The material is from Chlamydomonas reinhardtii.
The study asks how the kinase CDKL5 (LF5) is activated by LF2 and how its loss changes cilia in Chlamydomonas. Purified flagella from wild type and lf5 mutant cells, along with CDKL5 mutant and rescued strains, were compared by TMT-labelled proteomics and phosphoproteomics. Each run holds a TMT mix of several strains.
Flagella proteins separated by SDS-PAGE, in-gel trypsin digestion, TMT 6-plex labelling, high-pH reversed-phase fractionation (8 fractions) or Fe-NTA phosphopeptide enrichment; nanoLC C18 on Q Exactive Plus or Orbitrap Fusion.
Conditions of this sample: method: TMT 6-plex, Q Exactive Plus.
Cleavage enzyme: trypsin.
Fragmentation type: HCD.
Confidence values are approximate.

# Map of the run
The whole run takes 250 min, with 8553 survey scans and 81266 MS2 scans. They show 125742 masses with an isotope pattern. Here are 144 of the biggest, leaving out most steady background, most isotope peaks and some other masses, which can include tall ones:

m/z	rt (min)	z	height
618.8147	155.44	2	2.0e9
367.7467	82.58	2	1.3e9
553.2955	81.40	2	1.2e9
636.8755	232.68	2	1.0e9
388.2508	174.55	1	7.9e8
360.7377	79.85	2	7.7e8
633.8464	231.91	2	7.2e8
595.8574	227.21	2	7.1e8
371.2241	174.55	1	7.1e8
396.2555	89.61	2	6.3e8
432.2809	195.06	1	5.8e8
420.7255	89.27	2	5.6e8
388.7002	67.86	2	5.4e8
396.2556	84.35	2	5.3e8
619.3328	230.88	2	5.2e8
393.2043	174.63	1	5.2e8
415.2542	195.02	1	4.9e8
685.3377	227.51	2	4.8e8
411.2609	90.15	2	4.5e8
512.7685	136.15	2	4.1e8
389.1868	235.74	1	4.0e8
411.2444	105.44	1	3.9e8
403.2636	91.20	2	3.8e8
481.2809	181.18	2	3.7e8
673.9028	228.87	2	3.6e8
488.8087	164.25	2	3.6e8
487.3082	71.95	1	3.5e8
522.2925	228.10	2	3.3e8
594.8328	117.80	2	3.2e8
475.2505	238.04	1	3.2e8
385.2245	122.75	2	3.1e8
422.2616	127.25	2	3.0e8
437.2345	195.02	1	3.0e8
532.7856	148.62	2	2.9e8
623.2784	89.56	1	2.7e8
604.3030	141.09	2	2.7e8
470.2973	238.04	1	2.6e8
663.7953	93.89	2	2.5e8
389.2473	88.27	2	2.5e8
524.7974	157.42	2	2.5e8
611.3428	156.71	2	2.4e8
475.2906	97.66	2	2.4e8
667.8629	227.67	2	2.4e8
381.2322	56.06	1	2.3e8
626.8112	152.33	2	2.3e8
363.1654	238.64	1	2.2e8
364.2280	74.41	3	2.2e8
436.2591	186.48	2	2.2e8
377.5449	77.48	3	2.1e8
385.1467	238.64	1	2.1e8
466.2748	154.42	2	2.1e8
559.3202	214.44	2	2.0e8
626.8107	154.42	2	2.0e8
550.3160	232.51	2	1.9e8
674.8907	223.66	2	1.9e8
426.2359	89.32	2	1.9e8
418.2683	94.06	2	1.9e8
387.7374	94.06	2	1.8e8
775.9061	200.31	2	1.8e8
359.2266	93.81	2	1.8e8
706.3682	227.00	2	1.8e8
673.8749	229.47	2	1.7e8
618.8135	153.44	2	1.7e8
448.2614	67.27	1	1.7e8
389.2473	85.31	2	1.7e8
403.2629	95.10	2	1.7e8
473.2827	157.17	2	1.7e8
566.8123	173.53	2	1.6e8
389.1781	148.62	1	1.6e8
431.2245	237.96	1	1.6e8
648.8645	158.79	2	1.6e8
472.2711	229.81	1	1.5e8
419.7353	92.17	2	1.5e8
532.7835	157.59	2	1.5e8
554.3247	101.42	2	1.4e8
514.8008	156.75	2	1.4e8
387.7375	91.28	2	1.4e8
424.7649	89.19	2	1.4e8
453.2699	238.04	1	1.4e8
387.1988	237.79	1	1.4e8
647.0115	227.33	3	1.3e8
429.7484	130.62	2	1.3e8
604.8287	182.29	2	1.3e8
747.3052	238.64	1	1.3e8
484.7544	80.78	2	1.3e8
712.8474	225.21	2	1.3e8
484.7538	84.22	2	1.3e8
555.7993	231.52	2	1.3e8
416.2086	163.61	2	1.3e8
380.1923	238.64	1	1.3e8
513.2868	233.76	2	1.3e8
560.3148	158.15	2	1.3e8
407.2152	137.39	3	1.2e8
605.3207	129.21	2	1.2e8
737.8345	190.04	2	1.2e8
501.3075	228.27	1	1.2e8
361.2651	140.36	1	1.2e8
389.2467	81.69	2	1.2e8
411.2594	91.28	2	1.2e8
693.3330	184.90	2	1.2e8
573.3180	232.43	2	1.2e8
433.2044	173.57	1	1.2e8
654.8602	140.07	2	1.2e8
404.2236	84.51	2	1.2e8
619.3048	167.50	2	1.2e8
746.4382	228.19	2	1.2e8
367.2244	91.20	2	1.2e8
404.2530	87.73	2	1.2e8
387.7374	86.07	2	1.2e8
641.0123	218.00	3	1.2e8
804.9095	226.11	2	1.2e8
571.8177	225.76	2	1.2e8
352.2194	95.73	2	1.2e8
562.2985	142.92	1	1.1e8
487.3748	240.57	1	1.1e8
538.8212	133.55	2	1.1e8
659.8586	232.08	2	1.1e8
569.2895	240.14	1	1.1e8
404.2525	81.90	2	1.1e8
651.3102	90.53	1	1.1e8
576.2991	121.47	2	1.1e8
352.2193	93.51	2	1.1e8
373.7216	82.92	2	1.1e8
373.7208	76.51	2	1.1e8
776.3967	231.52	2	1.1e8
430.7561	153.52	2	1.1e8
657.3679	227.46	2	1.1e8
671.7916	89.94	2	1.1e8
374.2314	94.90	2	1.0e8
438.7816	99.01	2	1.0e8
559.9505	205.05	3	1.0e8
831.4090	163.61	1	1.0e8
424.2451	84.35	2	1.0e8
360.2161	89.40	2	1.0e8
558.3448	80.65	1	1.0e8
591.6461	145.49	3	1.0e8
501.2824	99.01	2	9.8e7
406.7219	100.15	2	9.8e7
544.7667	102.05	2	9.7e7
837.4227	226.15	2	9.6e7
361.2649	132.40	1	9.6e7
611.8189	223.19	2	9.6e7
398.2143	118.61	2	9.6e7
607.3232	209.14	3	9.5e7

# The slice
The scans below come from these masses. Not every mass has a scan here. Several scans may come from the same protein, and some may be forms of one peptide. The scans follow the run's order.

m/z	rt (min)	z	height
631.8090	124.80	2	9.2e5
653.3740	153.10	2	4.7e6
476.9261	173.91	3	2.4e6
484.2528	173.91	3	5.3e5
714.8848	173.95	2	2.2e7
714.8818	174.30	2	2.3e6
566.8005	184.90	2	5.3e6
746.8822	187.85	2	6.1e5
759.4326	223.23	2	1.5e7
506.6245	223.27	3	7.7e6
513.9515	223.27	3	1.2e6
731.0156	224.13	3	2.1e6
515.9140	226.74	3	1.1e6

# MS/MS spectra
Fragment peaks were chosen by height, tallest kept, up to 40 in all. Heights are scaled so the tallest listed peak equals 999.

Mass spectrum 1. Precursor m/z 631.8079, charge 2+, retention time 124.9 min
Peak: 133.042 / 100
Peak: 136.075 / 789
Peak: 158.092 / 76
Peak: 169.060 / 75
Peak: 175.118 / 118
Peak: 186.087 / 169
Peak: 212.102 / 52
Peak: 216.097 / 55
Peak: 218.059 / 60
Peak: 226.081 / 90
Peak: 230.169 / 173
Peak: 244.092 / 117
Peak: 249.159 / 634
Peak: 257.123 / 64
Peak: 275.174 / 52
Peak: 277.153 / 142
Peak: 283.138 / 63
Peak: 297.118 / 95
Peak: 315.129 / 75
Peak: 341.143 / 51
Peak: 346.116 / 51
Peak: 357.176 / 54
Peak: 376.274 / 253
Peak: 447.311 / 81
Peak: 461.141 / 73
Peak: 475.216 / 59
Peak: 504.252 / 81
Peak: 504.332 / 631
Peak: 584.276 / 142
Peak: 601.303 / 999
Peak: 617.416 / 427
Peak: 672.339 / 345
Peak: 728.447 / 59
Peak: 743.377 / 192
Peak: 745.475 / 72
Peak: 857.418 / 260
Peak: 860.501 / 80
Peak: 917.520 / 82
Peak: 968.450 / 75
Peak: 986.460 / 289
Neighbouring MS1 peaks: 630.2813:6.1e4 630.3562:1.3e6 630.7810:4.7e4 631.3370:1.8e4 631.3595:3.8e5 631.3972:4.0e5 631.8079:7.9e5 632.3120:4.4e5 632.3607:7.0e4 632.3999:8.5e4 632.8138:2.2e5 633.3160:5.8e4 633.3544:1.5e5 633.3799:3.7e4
Interpretation: YLENAAPGGAGSR 99%
Protein: MIR domain-containing protein (CHLRE_16g665450v5, A0A2K3CTW4)
Peak assignments: y1 at 175.118; y6 at 504.252; y7 at 601.303; y8 at 672.339; y9 at 743.377; y10 at 857.418; y11 at 986.460; b2 at 277.153; y1-NH3 at 158.092; y7-NH3 at 584.276; y11-H2O at 968.450; a2 at 249.159; int. NA at 186.087; int. PGG at 212.102; int. AGS at 216.097; int. EN-H2O at 226.081; int. EN at 244.092; int. NAA at 257.123; int. APGG at 283.138; int. ENA-H2O at 297.118; int. ENA at 315.129; int. LEN at 357.176; imm. Y at 136.075

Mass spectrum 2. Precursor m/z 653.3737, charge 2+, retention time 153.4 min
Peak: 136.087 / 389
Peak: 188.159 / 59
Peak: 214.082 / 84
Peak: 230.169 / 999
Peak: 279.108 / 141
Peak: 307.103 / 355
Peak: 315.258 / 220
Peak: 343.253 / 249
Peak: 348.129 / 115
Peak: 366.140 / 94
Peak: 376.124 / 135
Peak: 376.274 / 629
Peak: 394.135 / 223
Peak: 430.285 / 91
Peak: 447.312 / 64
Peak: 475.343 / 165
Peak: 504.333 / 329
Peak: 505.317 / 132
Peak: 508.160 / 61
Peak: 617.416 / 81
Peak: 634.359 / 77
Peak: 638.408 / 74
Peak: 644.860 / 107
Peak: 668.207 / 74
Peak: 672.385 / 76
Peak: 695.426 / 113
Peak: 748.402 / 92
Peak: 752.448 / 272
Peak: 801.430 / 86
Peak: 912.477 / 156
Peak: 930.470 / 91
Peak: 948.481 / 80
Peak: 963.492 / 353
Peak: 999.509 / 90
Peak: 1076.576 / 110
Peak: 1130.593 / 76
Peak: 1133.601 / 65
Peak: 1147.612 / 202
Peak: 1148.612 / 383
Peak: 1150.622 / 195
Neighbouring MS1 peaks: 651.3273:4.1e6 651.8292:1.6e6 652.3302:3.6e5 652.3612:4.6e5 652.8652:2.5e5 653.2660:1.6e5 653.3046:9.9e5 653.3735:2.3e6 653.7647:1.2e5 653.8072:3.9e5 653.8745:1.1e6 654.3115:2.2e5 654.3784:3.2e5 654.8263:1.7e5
Interpretation: (tmt)-ISQNEEK(tmt) 99%
Protein: MIR domain-containing protein (CHLRE_16g665450v5, A0A2K3CTW4)
Peak assignments: y1 at 376.274; y2 at 505.317; y3 at 634.359; y4 at 748.402; y6 at 963.492; b1 at 343.253; b2 at 430.285; b4 at 672.385; b5 at 801.430; b6 at 930.470; a1 at 315.258; prec-NH3^2 at 644.860; intact tag at 230.169

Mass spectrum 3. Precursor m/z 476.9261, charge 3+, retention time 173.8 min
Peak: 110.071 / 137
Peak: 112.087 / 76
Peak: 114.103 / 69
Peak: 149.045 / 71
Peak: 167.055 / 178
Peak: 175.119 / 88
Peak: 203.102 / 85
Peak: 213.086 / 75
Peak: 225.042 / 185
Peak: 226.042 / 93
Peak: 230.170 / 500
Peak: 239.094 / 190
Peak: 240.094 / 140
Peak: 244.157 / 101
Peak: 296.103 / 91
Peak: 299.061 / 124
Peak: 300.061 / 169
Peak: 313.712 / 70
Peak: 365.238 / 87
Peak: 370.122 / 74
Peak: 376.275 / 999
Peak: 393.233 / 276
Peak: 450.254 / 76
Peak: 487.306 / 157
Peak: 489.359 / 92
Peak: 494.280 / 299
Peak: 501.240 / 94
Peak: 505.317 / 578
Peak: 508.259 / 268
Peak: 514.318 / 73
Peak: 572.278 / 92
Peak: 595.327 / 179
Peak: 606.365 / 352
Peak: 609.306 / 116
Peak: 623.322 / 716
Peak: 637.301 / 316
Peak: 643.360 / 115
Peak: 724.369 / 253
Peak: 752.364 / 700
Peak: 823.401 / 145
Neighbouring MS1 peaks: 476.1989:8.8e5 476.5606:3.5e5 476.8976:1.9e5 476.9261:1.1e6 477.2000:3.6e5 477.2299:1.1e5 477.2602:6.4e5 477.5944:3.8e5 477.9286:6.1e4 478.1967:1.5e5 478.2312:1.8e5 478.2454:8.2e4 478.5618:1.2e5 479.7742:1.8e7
Interpretation: (tmt)-YTEEATEK(tmt) 99%
Protein: MIR domain-containing protein (CHLRE_16g665450v5, A0A2K3CTW4)
Peak assignments: y1 at 376.275; y2 at 505.317; y3 at 606.365; b1 at 393.233; b2 at 494.280; b3 at 623.322; b4 at 752.364; b5 at 823.401; y2-H2O at 487.306; y2-H2O^2 at 244.157; a1 at 365.238; a3 at 595.327; a4 at 724.369; intact tag at 230.170

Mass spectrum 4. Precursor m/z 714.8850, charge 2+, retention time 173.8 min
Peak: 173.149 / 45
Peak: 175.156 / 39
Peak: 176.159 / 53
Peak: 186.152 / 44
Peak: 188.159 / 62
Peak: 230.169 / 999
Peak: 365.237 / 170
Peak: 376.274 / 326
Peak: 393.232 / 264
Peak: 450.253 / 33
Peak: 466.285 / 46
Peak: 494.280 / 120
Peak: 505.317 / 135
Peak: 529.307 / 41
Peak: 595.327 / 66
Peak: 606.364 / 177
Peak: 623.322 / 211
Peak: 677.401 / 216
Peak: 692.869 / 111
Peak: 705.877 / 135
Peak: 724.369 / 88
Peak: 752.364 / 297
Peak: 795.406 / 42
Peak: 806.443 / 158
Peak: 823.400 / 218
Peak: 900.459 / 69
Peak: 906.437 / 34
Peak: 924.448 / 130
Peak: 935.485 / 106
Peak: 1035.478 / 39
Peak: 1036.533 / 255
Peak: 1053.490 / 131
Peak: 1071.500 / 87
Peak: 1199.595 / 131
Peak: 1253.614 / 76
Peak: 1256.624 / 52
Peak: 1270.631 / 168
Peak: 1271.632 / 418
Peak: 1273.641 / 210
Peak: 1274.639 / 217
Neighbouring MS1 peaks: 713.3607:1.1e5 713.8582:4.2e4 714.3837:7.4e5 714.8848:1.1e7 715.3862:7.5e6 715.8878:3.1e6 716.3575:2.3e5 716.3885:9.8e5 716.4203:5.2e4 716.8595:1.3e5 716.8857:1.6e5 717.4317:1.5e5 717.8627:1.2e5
Same neutral mass as scan 3, in a different charge state and at about the same time. Shared peaks include scan 3's b1, b2, b3, b4, b5, y1, y2 and y3.
Interpretation: (tmt)-YTEEATEK(tmt) 99%
Protein: MIR domain-containing protein (CHLRE_16g665450v5, A0A2K3CTW4)
Peak assignments: y1 at 376.274; y2 at 505.317; y3 at 606.364; y4 at 677.401; y5 at 806.443; y6 at 935.485; y7 at 1036.533; b1 at 393.232; b2 at 494.280; b3 at 623.322; b4 at 752.364; b5 at 823.400; b6 at 924.448; b7 at 1053.490; b6-H2O at 906.437; b7-H2O at 1035.478; a1 at 365.237; a2 at 466.285; a3 at 595.327; a4 at 724.369; a5 at 795.406; prec-H2O^2 at 705.877; intact tag at 230.169

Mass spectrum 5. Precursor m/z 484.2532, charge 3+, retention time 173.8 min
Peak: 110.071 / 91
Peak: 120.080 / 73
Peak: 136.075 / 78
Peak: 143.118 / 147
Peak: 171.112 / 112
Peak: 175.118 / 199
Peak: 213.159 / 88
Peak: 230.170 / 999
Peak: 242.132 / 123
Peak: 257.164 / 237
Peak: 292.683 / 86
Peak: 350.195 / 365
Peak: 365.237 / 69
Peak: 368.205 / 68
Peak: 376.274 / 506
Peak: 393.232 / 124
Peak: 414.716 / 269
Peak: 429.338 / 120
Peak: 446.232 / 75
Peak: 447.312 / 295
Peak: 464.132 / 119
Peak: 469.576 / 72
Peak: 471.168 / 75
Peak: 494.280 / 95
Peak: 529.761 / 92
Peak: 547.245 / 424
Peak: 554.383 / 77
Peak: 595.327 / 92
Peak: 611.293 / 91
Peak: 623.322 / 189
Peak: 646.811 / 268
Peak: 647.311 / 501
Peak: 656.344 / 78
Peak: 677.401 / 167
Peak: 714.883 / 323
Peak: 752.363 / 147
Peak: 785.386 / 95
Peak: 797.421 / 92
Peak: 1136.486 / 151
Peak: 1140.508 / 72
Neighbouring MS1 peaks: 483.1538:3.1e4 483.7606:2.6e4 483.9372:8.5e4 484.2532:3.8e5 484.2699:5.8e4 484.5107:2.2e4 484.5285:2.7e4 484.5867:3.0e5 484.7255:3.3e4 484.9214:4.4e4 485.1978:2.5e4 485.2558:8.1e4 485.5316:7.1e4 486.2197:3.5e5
Against scan 3, the neutral mass is about 21.98 Da heavier. The peaks in common include that scan's b1, b2, b3, b4 and y1.
Interpretation: (tmt)-YTEEATEK(tmt) + a sodium ion in place of a proton (+21.982 Da) (site open) 90%
Protein: MIR domain-containing protein (CHLRE_16g665450v5, A0A2K3CTW4)
Peak assignments: y1 at 376.274; y4^2 at 350.195; y5^2 at 414.716; y7^2 at 529.761; b1 at 393.232; b2 at 494.280; b3 at 623.322; b4 at 752.363; a1 at 365.237; a3 at 595.327; imm. Y at 136.075; intact tag at 230.170

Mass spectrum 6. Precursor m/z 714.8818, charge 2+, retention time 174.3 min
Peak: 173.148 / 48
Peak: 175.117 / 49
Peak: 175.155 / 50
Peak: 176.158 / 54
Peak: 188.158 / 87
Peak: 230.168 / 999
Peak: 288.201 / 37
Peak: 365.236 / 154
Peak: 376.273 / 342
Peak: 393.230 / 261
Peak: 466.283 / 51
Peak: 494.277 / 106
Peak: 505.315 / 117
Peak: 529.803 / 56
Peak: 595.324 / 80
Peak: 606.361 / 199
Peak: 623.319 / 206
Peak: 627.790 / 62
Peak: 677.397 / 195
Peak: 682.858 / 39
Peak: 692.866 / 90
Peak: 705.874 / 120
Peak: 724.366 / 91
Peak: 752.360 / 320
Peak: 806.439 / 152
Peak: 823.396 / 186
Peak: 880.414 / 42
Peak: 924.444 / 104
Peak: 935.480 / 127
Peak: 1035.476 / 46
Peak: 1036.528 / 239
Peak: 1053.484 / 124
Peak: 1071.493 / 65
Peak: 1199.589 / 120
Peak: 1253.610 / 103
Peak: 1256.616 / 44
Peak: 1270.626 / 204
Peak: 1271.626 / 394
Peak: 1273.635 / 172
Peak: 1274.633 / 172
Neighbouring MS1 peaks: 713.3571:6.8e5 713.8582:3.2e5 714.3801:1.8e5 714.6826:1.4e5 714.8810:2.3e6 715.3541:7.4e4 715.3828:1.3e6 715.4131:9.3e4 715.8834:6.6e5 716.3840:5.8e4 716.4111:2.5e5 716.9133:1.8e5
Same precursor as scan 4. Recurring here: scan 4's b7, y1, y2, y3, y4, y5, y6 and y7.
Interpretation: (tmt)-YTEEATEK(tmt) 99%
Protein: MIR domain-containing protein (CHLRE_16g665450v5, A0A2K3CTW4)
Peak assignments: y1 at 376.273; y2 at 505.315; y3 at 606.361; y4 at 677.397; y5 at 806.439; y6 at 935.480; y7 at 1036.528; b1 at 393.230; b2 at 494.277; b3 at 623.319; b4 at 752.360; b5 at 823.396; b6 at 924.444; b7 at 1053.484; b7-H2O at 1035.476; a1 at 365.236; a2 at 466.283; a3 at 595.324; a4 at 724.366; prec-H2O^2 at 705.874; intact tag at 230.168

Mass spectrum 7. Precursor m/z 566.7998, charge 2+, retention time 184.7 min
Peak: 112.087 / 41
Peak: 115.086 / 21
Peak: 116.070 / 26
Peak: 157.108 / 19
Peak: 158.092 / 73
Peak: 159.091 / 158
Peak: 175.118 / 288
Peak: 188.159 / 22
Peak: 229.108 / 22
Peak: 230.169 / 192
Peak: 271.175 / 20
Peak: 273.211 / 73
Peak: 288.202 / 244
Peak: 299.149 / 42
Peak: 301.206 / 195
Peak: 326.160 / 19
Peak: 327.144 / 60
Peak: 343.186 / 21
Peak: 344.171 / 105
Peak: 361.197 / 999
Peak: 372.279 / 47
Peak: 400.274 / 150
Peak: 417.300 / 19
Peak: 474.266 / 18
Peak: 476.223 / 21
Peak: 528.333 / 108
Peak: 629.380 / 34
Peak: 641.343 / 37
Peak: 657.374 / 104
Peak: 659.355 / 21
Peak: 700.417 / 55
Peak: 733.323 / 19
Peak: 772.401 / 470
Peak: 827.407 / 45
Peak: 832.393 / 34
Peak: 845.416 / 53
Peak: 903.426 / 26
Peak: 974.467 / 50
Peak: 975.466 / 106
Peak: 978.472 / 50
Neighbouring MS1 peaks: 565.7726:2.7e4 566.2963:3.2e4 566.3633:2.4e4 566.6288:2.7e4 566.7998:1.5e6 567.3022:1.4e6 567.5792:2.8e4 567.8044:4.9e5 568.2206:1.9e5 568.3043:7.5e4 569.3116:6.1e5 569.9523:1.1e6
Interpretation: (tmt)-AVQEDWR 99%
Protein: MIR domain-containing protein (CHLRE_16g665450v5, A0A2K3CTW4)
Peak assignments: y1 at 175.118; y2 at 361.197; y3 at 476.223; y5 at 733.323; y6 at 832.393; b1 at 301.206; b2 at 400.274; b3 at 528.333; b4 at 657.374; b5 at 772.401; y1-H2O at 157.108; y1-NH3 at 158.092; y2-H2O at 343.186; y2-NH3 at 344.171; a1 at 273.211; a2 at 372.279; a4 at 629.380; imm. R-NH3 at 112.087; imm. W at 159.091; intact tag at 230.169

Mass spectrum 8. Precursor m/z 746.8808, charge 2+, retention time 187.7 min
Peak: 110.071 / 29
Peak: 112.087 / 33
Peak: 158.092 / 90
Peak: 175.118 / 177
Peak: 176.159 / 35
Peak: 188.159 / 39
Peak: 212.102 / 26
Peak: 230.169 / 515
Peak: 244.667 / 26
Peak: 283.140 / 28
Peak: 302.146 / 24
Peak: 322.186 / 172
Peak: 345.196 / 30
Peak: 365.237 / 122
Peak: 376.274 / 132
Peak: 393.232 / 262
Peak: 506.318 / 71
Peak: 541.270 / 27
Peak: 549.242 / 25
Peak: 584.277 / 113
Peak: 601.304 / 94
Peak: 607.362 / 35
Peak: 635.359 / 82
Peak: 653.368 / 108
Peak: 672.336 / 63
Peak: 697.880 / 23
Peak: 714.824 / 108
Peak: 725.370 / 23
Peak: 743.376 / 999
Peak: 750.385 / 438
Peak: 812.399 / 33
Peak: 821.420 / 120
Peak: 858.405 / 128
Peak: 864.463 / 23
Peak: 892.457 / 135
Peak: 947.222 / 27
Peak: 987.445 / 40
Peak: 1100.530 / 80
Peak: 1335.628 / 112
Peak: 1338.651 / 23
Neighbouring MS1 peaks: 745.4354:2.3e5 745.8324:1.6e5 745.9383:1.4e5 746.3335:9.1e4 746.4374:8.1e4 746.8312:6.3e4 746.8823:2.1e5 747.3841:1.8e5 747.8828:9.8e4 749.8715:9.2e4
Relative to scan 1, the neutral mass is about 230.15 Da heavier. Recurring here: scan 1's y1, y7, y8 and y9.
Interpretation: (tmt)-YLEN(deam)AAPGGAGSR 99%
Protein: MIR domain-containing protein (CHLRE_16g665450v5, A0A2K3CTW4)
Peak assignments: y1 at 175.118; y7 at 601.304; y8 at 672.336; y9 at 743.376; y10 at 858.405; y11 at 987.445; y12 at 1100.530; b1 at 393.232; b2 at 506.318; b3 at 635.359; b4 at 750.385; b5 at 821.420; b6 at 892.457; y1-NH3 at 158.092; y3-NH3 at 302.146; y7-NH3 at 584.277; y9-H2O at 725.370; a1 at 365.237; a3 at 607.362; a6 at 864.463; int. PGG at 212.102; int. APGG at 283.140; imm. R-NH3 at 112.087; intact tag at 230.169

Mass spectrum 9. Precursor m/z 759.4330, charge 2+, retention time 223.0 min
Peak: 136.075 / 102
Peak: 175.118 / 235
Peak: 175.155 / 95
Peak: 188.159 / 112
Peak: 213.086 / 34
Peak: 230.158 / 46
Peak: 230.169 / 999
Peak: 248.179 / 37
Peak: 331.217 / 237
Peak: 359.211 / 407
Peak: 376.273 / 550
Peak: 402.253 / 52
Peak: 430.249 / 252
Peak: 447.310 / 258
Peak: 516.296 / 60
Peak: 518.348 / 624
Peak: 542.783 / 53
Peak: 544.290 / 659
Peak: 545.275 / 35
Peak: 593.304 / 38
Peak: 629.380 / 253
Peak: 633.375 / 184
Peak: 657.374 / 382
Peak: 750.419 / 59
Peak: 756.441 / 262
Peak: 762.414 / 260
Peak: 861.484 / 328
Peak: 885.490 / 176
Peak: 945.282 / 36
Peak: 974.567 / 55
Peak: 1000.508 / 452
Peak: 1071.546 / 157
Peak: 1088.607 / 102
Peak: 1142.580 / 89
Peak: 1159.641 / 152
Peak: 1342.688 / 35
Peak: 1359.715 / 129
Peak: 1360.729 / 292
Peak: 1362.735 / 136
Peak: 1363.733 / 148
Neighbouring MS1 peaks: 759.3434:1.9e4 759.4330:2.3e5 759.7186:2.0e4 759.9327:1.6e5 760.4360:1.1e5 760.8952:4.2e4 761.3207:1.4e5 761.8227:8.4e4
Interpretation: (tmt)-EANIVEDAAK(tmt) 99%
Protein: MIR domain-containing protein (CHLRE_16g665450v5, A0A2K3CTW4)
Peak assignments: y1 at 376.273; y2 at 447.310; y3 at 518.348; y4 at 633.375; y5 at 762.414; y6 at 861.484; y7 at 974.567; y8 at 1088.607; y9 at 1159.641; b1 at 359.211; b2 at 430.249; b3 at 544.290; b4 at 657.374; b5 at 756.441; b6 at 885.490; b7 at 1000.508; b8 at 1071.546; b9 at 1142.580; a1 at 331.217; a2 at 402.253; a3 at 516.296; a4 at 629.380; prec-H2O^2 at 750.419; intact tag at 230.169

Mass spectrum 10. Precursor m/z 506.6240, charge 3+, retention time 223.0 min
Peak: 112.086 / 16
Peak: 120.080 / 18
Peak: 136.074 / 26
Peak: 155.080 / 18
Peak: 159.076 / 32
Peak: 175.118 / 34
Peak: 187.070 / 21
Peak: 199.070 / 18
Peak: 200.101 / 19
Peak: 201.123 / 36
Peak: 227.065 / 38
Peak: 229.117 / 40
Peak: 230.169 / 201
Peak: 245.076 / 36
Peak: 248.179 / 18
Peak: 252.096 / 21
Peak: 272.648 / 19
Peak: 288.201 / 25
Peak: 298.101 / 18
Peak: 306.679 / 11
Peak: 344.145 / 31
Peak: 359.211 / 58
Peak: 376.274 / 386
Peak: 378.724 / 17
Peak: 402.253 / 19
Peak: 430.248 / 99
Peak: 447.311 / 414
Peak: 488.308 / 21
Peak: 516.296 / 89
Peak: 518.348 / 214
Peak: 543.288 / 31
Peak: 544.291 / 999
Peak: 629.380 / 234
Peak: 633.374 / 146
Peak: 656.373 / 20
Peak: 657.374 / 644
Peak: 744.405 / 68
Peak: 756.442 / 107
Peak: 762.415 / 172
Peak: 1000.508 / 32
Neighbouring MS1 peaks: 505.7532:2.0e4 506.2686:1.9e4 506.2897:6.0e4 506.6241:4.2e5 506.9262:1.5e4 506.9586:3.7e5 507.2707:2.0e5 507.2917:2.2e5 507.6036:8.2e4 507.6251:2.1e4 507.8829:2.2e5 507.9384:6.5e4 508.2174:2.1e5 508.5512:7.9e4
Same neutral mass as scan 9, at another charge and at about the same time. Recurring here: that scan's b4, b5, b7, y1, y2, y3, y4 and y5.
Interpretation: (tmt)-EANIVEDAAK(tmt) 99%
Protein: MIR domain-containing protein (CHLRE_16g665450v5, A0A2K3CTW4)
Peak assignments: y1 at 376.274; y2 at 447.311; y3 at 518.348; y4 at 633.374; y5 at 762.415; b1 at 359.211; b2 at 430.248; b3 at 544.291; b4 at 657.374; b5 at 756.442; b7 at 1000.508; y5-H2O at 744.405; a2 at 402.253; a3 at 516.296; a4 at 629.380; int. DA-CO at 159.076; int. DA at 187.070; int. VE-CO at 201.123; int. ED-H2O at 227.065; int. VE at 229.117; int. ED at 245.076; int. VED at 344.145; intact tag at 230.169

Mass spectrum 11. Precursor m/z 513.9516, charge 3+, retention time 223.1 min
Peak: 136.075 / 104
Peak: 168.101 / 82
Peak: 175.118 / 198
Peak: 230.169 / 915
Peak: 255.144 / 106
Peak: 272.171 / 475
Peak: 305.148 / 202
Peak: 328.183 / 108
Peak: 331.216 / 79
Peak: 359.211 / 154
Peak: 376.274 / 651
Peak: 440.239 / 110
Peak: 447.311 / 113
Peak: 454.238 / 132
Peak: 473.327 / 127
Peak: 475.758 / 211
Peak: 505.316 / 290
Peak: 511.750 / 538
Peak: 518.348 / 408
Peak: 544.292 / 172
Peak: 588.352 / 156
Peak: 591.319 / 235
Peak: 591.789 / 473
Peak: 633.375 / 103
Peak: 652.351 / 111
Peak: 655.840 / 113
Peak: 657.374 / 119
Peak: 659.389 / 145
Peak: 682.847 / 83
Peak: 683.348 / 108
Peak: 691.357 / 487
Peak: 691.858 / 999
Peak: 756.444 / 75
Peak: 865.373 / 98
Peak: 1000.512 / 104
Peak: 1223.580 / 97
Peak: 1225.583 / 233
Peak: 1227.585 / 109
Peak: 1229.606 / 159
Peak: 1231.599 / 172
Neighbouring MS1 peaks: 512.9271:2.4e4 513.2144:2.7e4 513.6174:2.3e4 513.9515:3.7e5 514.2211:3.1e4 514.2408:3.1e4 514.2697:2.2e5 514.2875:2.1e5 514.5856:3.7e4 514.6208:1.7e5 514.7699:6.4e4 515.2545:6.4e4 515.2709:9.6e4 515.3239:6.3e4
Compared with scan 9, this peptide measures about 21.98 Da heavier. Shared peaks include scan 9's b1, b3, b4, b5, y1, y2, y3 and y4.
Interpretation: (tmt)-EANIVEDAAK(tmt) plus a sodium ion in place of a proton (+21.982 Da), site not determined 90%
Protein: MIR domain-containing protein (CHLRE_16g665450v5, A0A2K3CTW4)
Peak assignments: y1 at 376.274; y2 at 447.311; y3 at 518.348; y4 at 633.375; y9^2 at 591.319; b1 at 359.211; b3 at 544.292; b4 at 657.374; b5 at 756.444; a1 at 331.216; intact tag at 230.169

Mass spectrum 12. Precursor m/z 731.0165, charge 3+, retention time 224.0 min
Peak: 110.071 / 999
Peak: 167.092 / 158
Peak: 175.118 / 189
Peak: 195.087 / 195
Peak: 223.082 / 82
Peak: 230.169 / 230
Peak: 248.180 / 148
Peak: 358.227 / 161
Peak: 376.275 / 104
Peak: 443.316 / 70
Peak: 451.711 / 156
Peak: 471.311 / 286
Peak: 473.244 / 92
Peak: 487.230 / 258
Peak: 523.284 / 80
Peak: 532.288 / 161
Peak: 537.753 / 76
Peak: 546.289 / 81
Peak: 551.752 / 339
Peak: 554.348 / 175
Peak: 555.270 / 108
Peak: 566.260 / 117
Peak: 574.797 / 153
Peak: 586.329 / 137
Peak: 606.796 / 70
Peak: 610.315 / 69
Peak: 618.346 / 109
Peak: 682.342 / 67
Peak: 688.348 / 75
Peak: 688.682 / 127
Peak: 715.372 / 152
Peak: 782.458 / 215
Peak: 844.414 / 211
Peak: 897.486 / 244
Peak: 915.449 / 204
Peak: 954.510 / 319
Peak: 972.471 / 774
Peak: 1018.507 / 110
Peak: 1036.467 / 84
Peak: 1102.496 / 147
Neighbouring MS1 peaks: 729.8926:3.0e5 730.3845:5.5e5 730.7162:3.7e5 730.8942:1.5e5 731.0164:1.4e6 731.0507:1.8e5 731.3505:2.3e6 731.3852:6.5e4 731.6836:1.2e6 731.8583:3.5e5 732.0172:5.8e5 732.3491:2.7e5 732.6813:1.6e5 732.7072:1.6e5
Interpretation: (tmt)-GALM(ox)LDDGHGAEELSQM(ox)R 90%
Protein: MIR domain-containing protein (CHLRE_16g665450v5, A0A2K3CTW4)
Peak assignments: y1 at 175.118; y9 at 1036.467; b2 at 358.227; b3 at 471.311; b4 at 618.346; b8 at 1018.507; b10^2 at 606.796; y4-CH4SO at 473.244; y5-CH4SO at 586.329; y6-CH4SO at 715.372; y7-CH4SO at 844.414; y8-CH4SO at 915.449; y9-CH4SO at 972.471; b4-CH4SO at 554.348; b6-CH4SO at 782.458; b7-CH4SO at 897.486; b8-CH4SO at 954.510; a3 at 443.316; imm. H at 110.071; intact tag at 230.169

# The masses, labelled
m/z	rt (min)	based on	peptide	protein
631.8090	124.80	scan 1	YLENAAPGGAGSR	MIR domain-containing protein (A0A2K3CTW4)
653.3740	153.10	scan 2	(tmt)-ISQNEEK(tmt)	MIR domain-containing protein (A0A2K3CTW4)
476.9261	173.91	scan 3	(tmt)-YTEEATEK(tmt)	MIR domain-containing protein (A0A2K3CTW4)
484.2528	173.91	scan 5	(tmt)-YTEEATEK(tmt) plus a sodium ion in place of a proton (+21.982 Da), site not determined	MIR domain-containing protein (A0A2K3CTW4)
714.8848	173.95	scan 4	(tmt)-YTEEATEK(tmt)	MIR domain-containing protein (A0A2K3CTW4)
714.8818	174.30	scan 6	(tmt)-YTEEATEK(tmt)	MIR domain-containing protein (A0A2K3CTW4)
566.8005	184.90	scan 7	(tmt)-AVQEDWR	MIR domain-containing protein (A0A2K3CTW4)
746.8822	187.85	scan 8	(tmt)-YLEN(deam)AAPGGAGSR	MIR domain-containing protein (A0A2K3CTW4)
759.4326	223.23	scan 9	(tmt)-EANIVEDAAK(tmt)	MIR domain-containing protein (A0A2K3CTW4)
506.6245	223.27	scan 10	(tmt)-EANIVEDAAK(tmt)	MIR domain-containing protein (A0A2K3CTW4)
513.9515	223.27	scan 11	(tmt)-EANIVEDAAK(tmt) and a sodium ion in place of a proton (+21.982 Da), position not fixed by the fragments	MIR domain-containing protein (A0A2K3CTW4)
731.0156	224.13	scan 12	(tmt)-GALM(ox)LDDGHGAEELSQM(ox)R	MIR domain-containing protein (A0A2K3CTW4)
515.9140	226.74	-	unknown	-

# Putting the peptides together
- Scans 1, 2, 3, 4, 5, 6, 7, 8, 9, 10, 11 and 12: 6 peptides of MIR domain-containing protein (CHLRE_16g665450v5, A0A2K3CTW4). These scans cover residues 1578-1584, 1728-1740, 1898-1904, 2019-2036, 2159-2168 and 2504-2511 of its 3210 residues.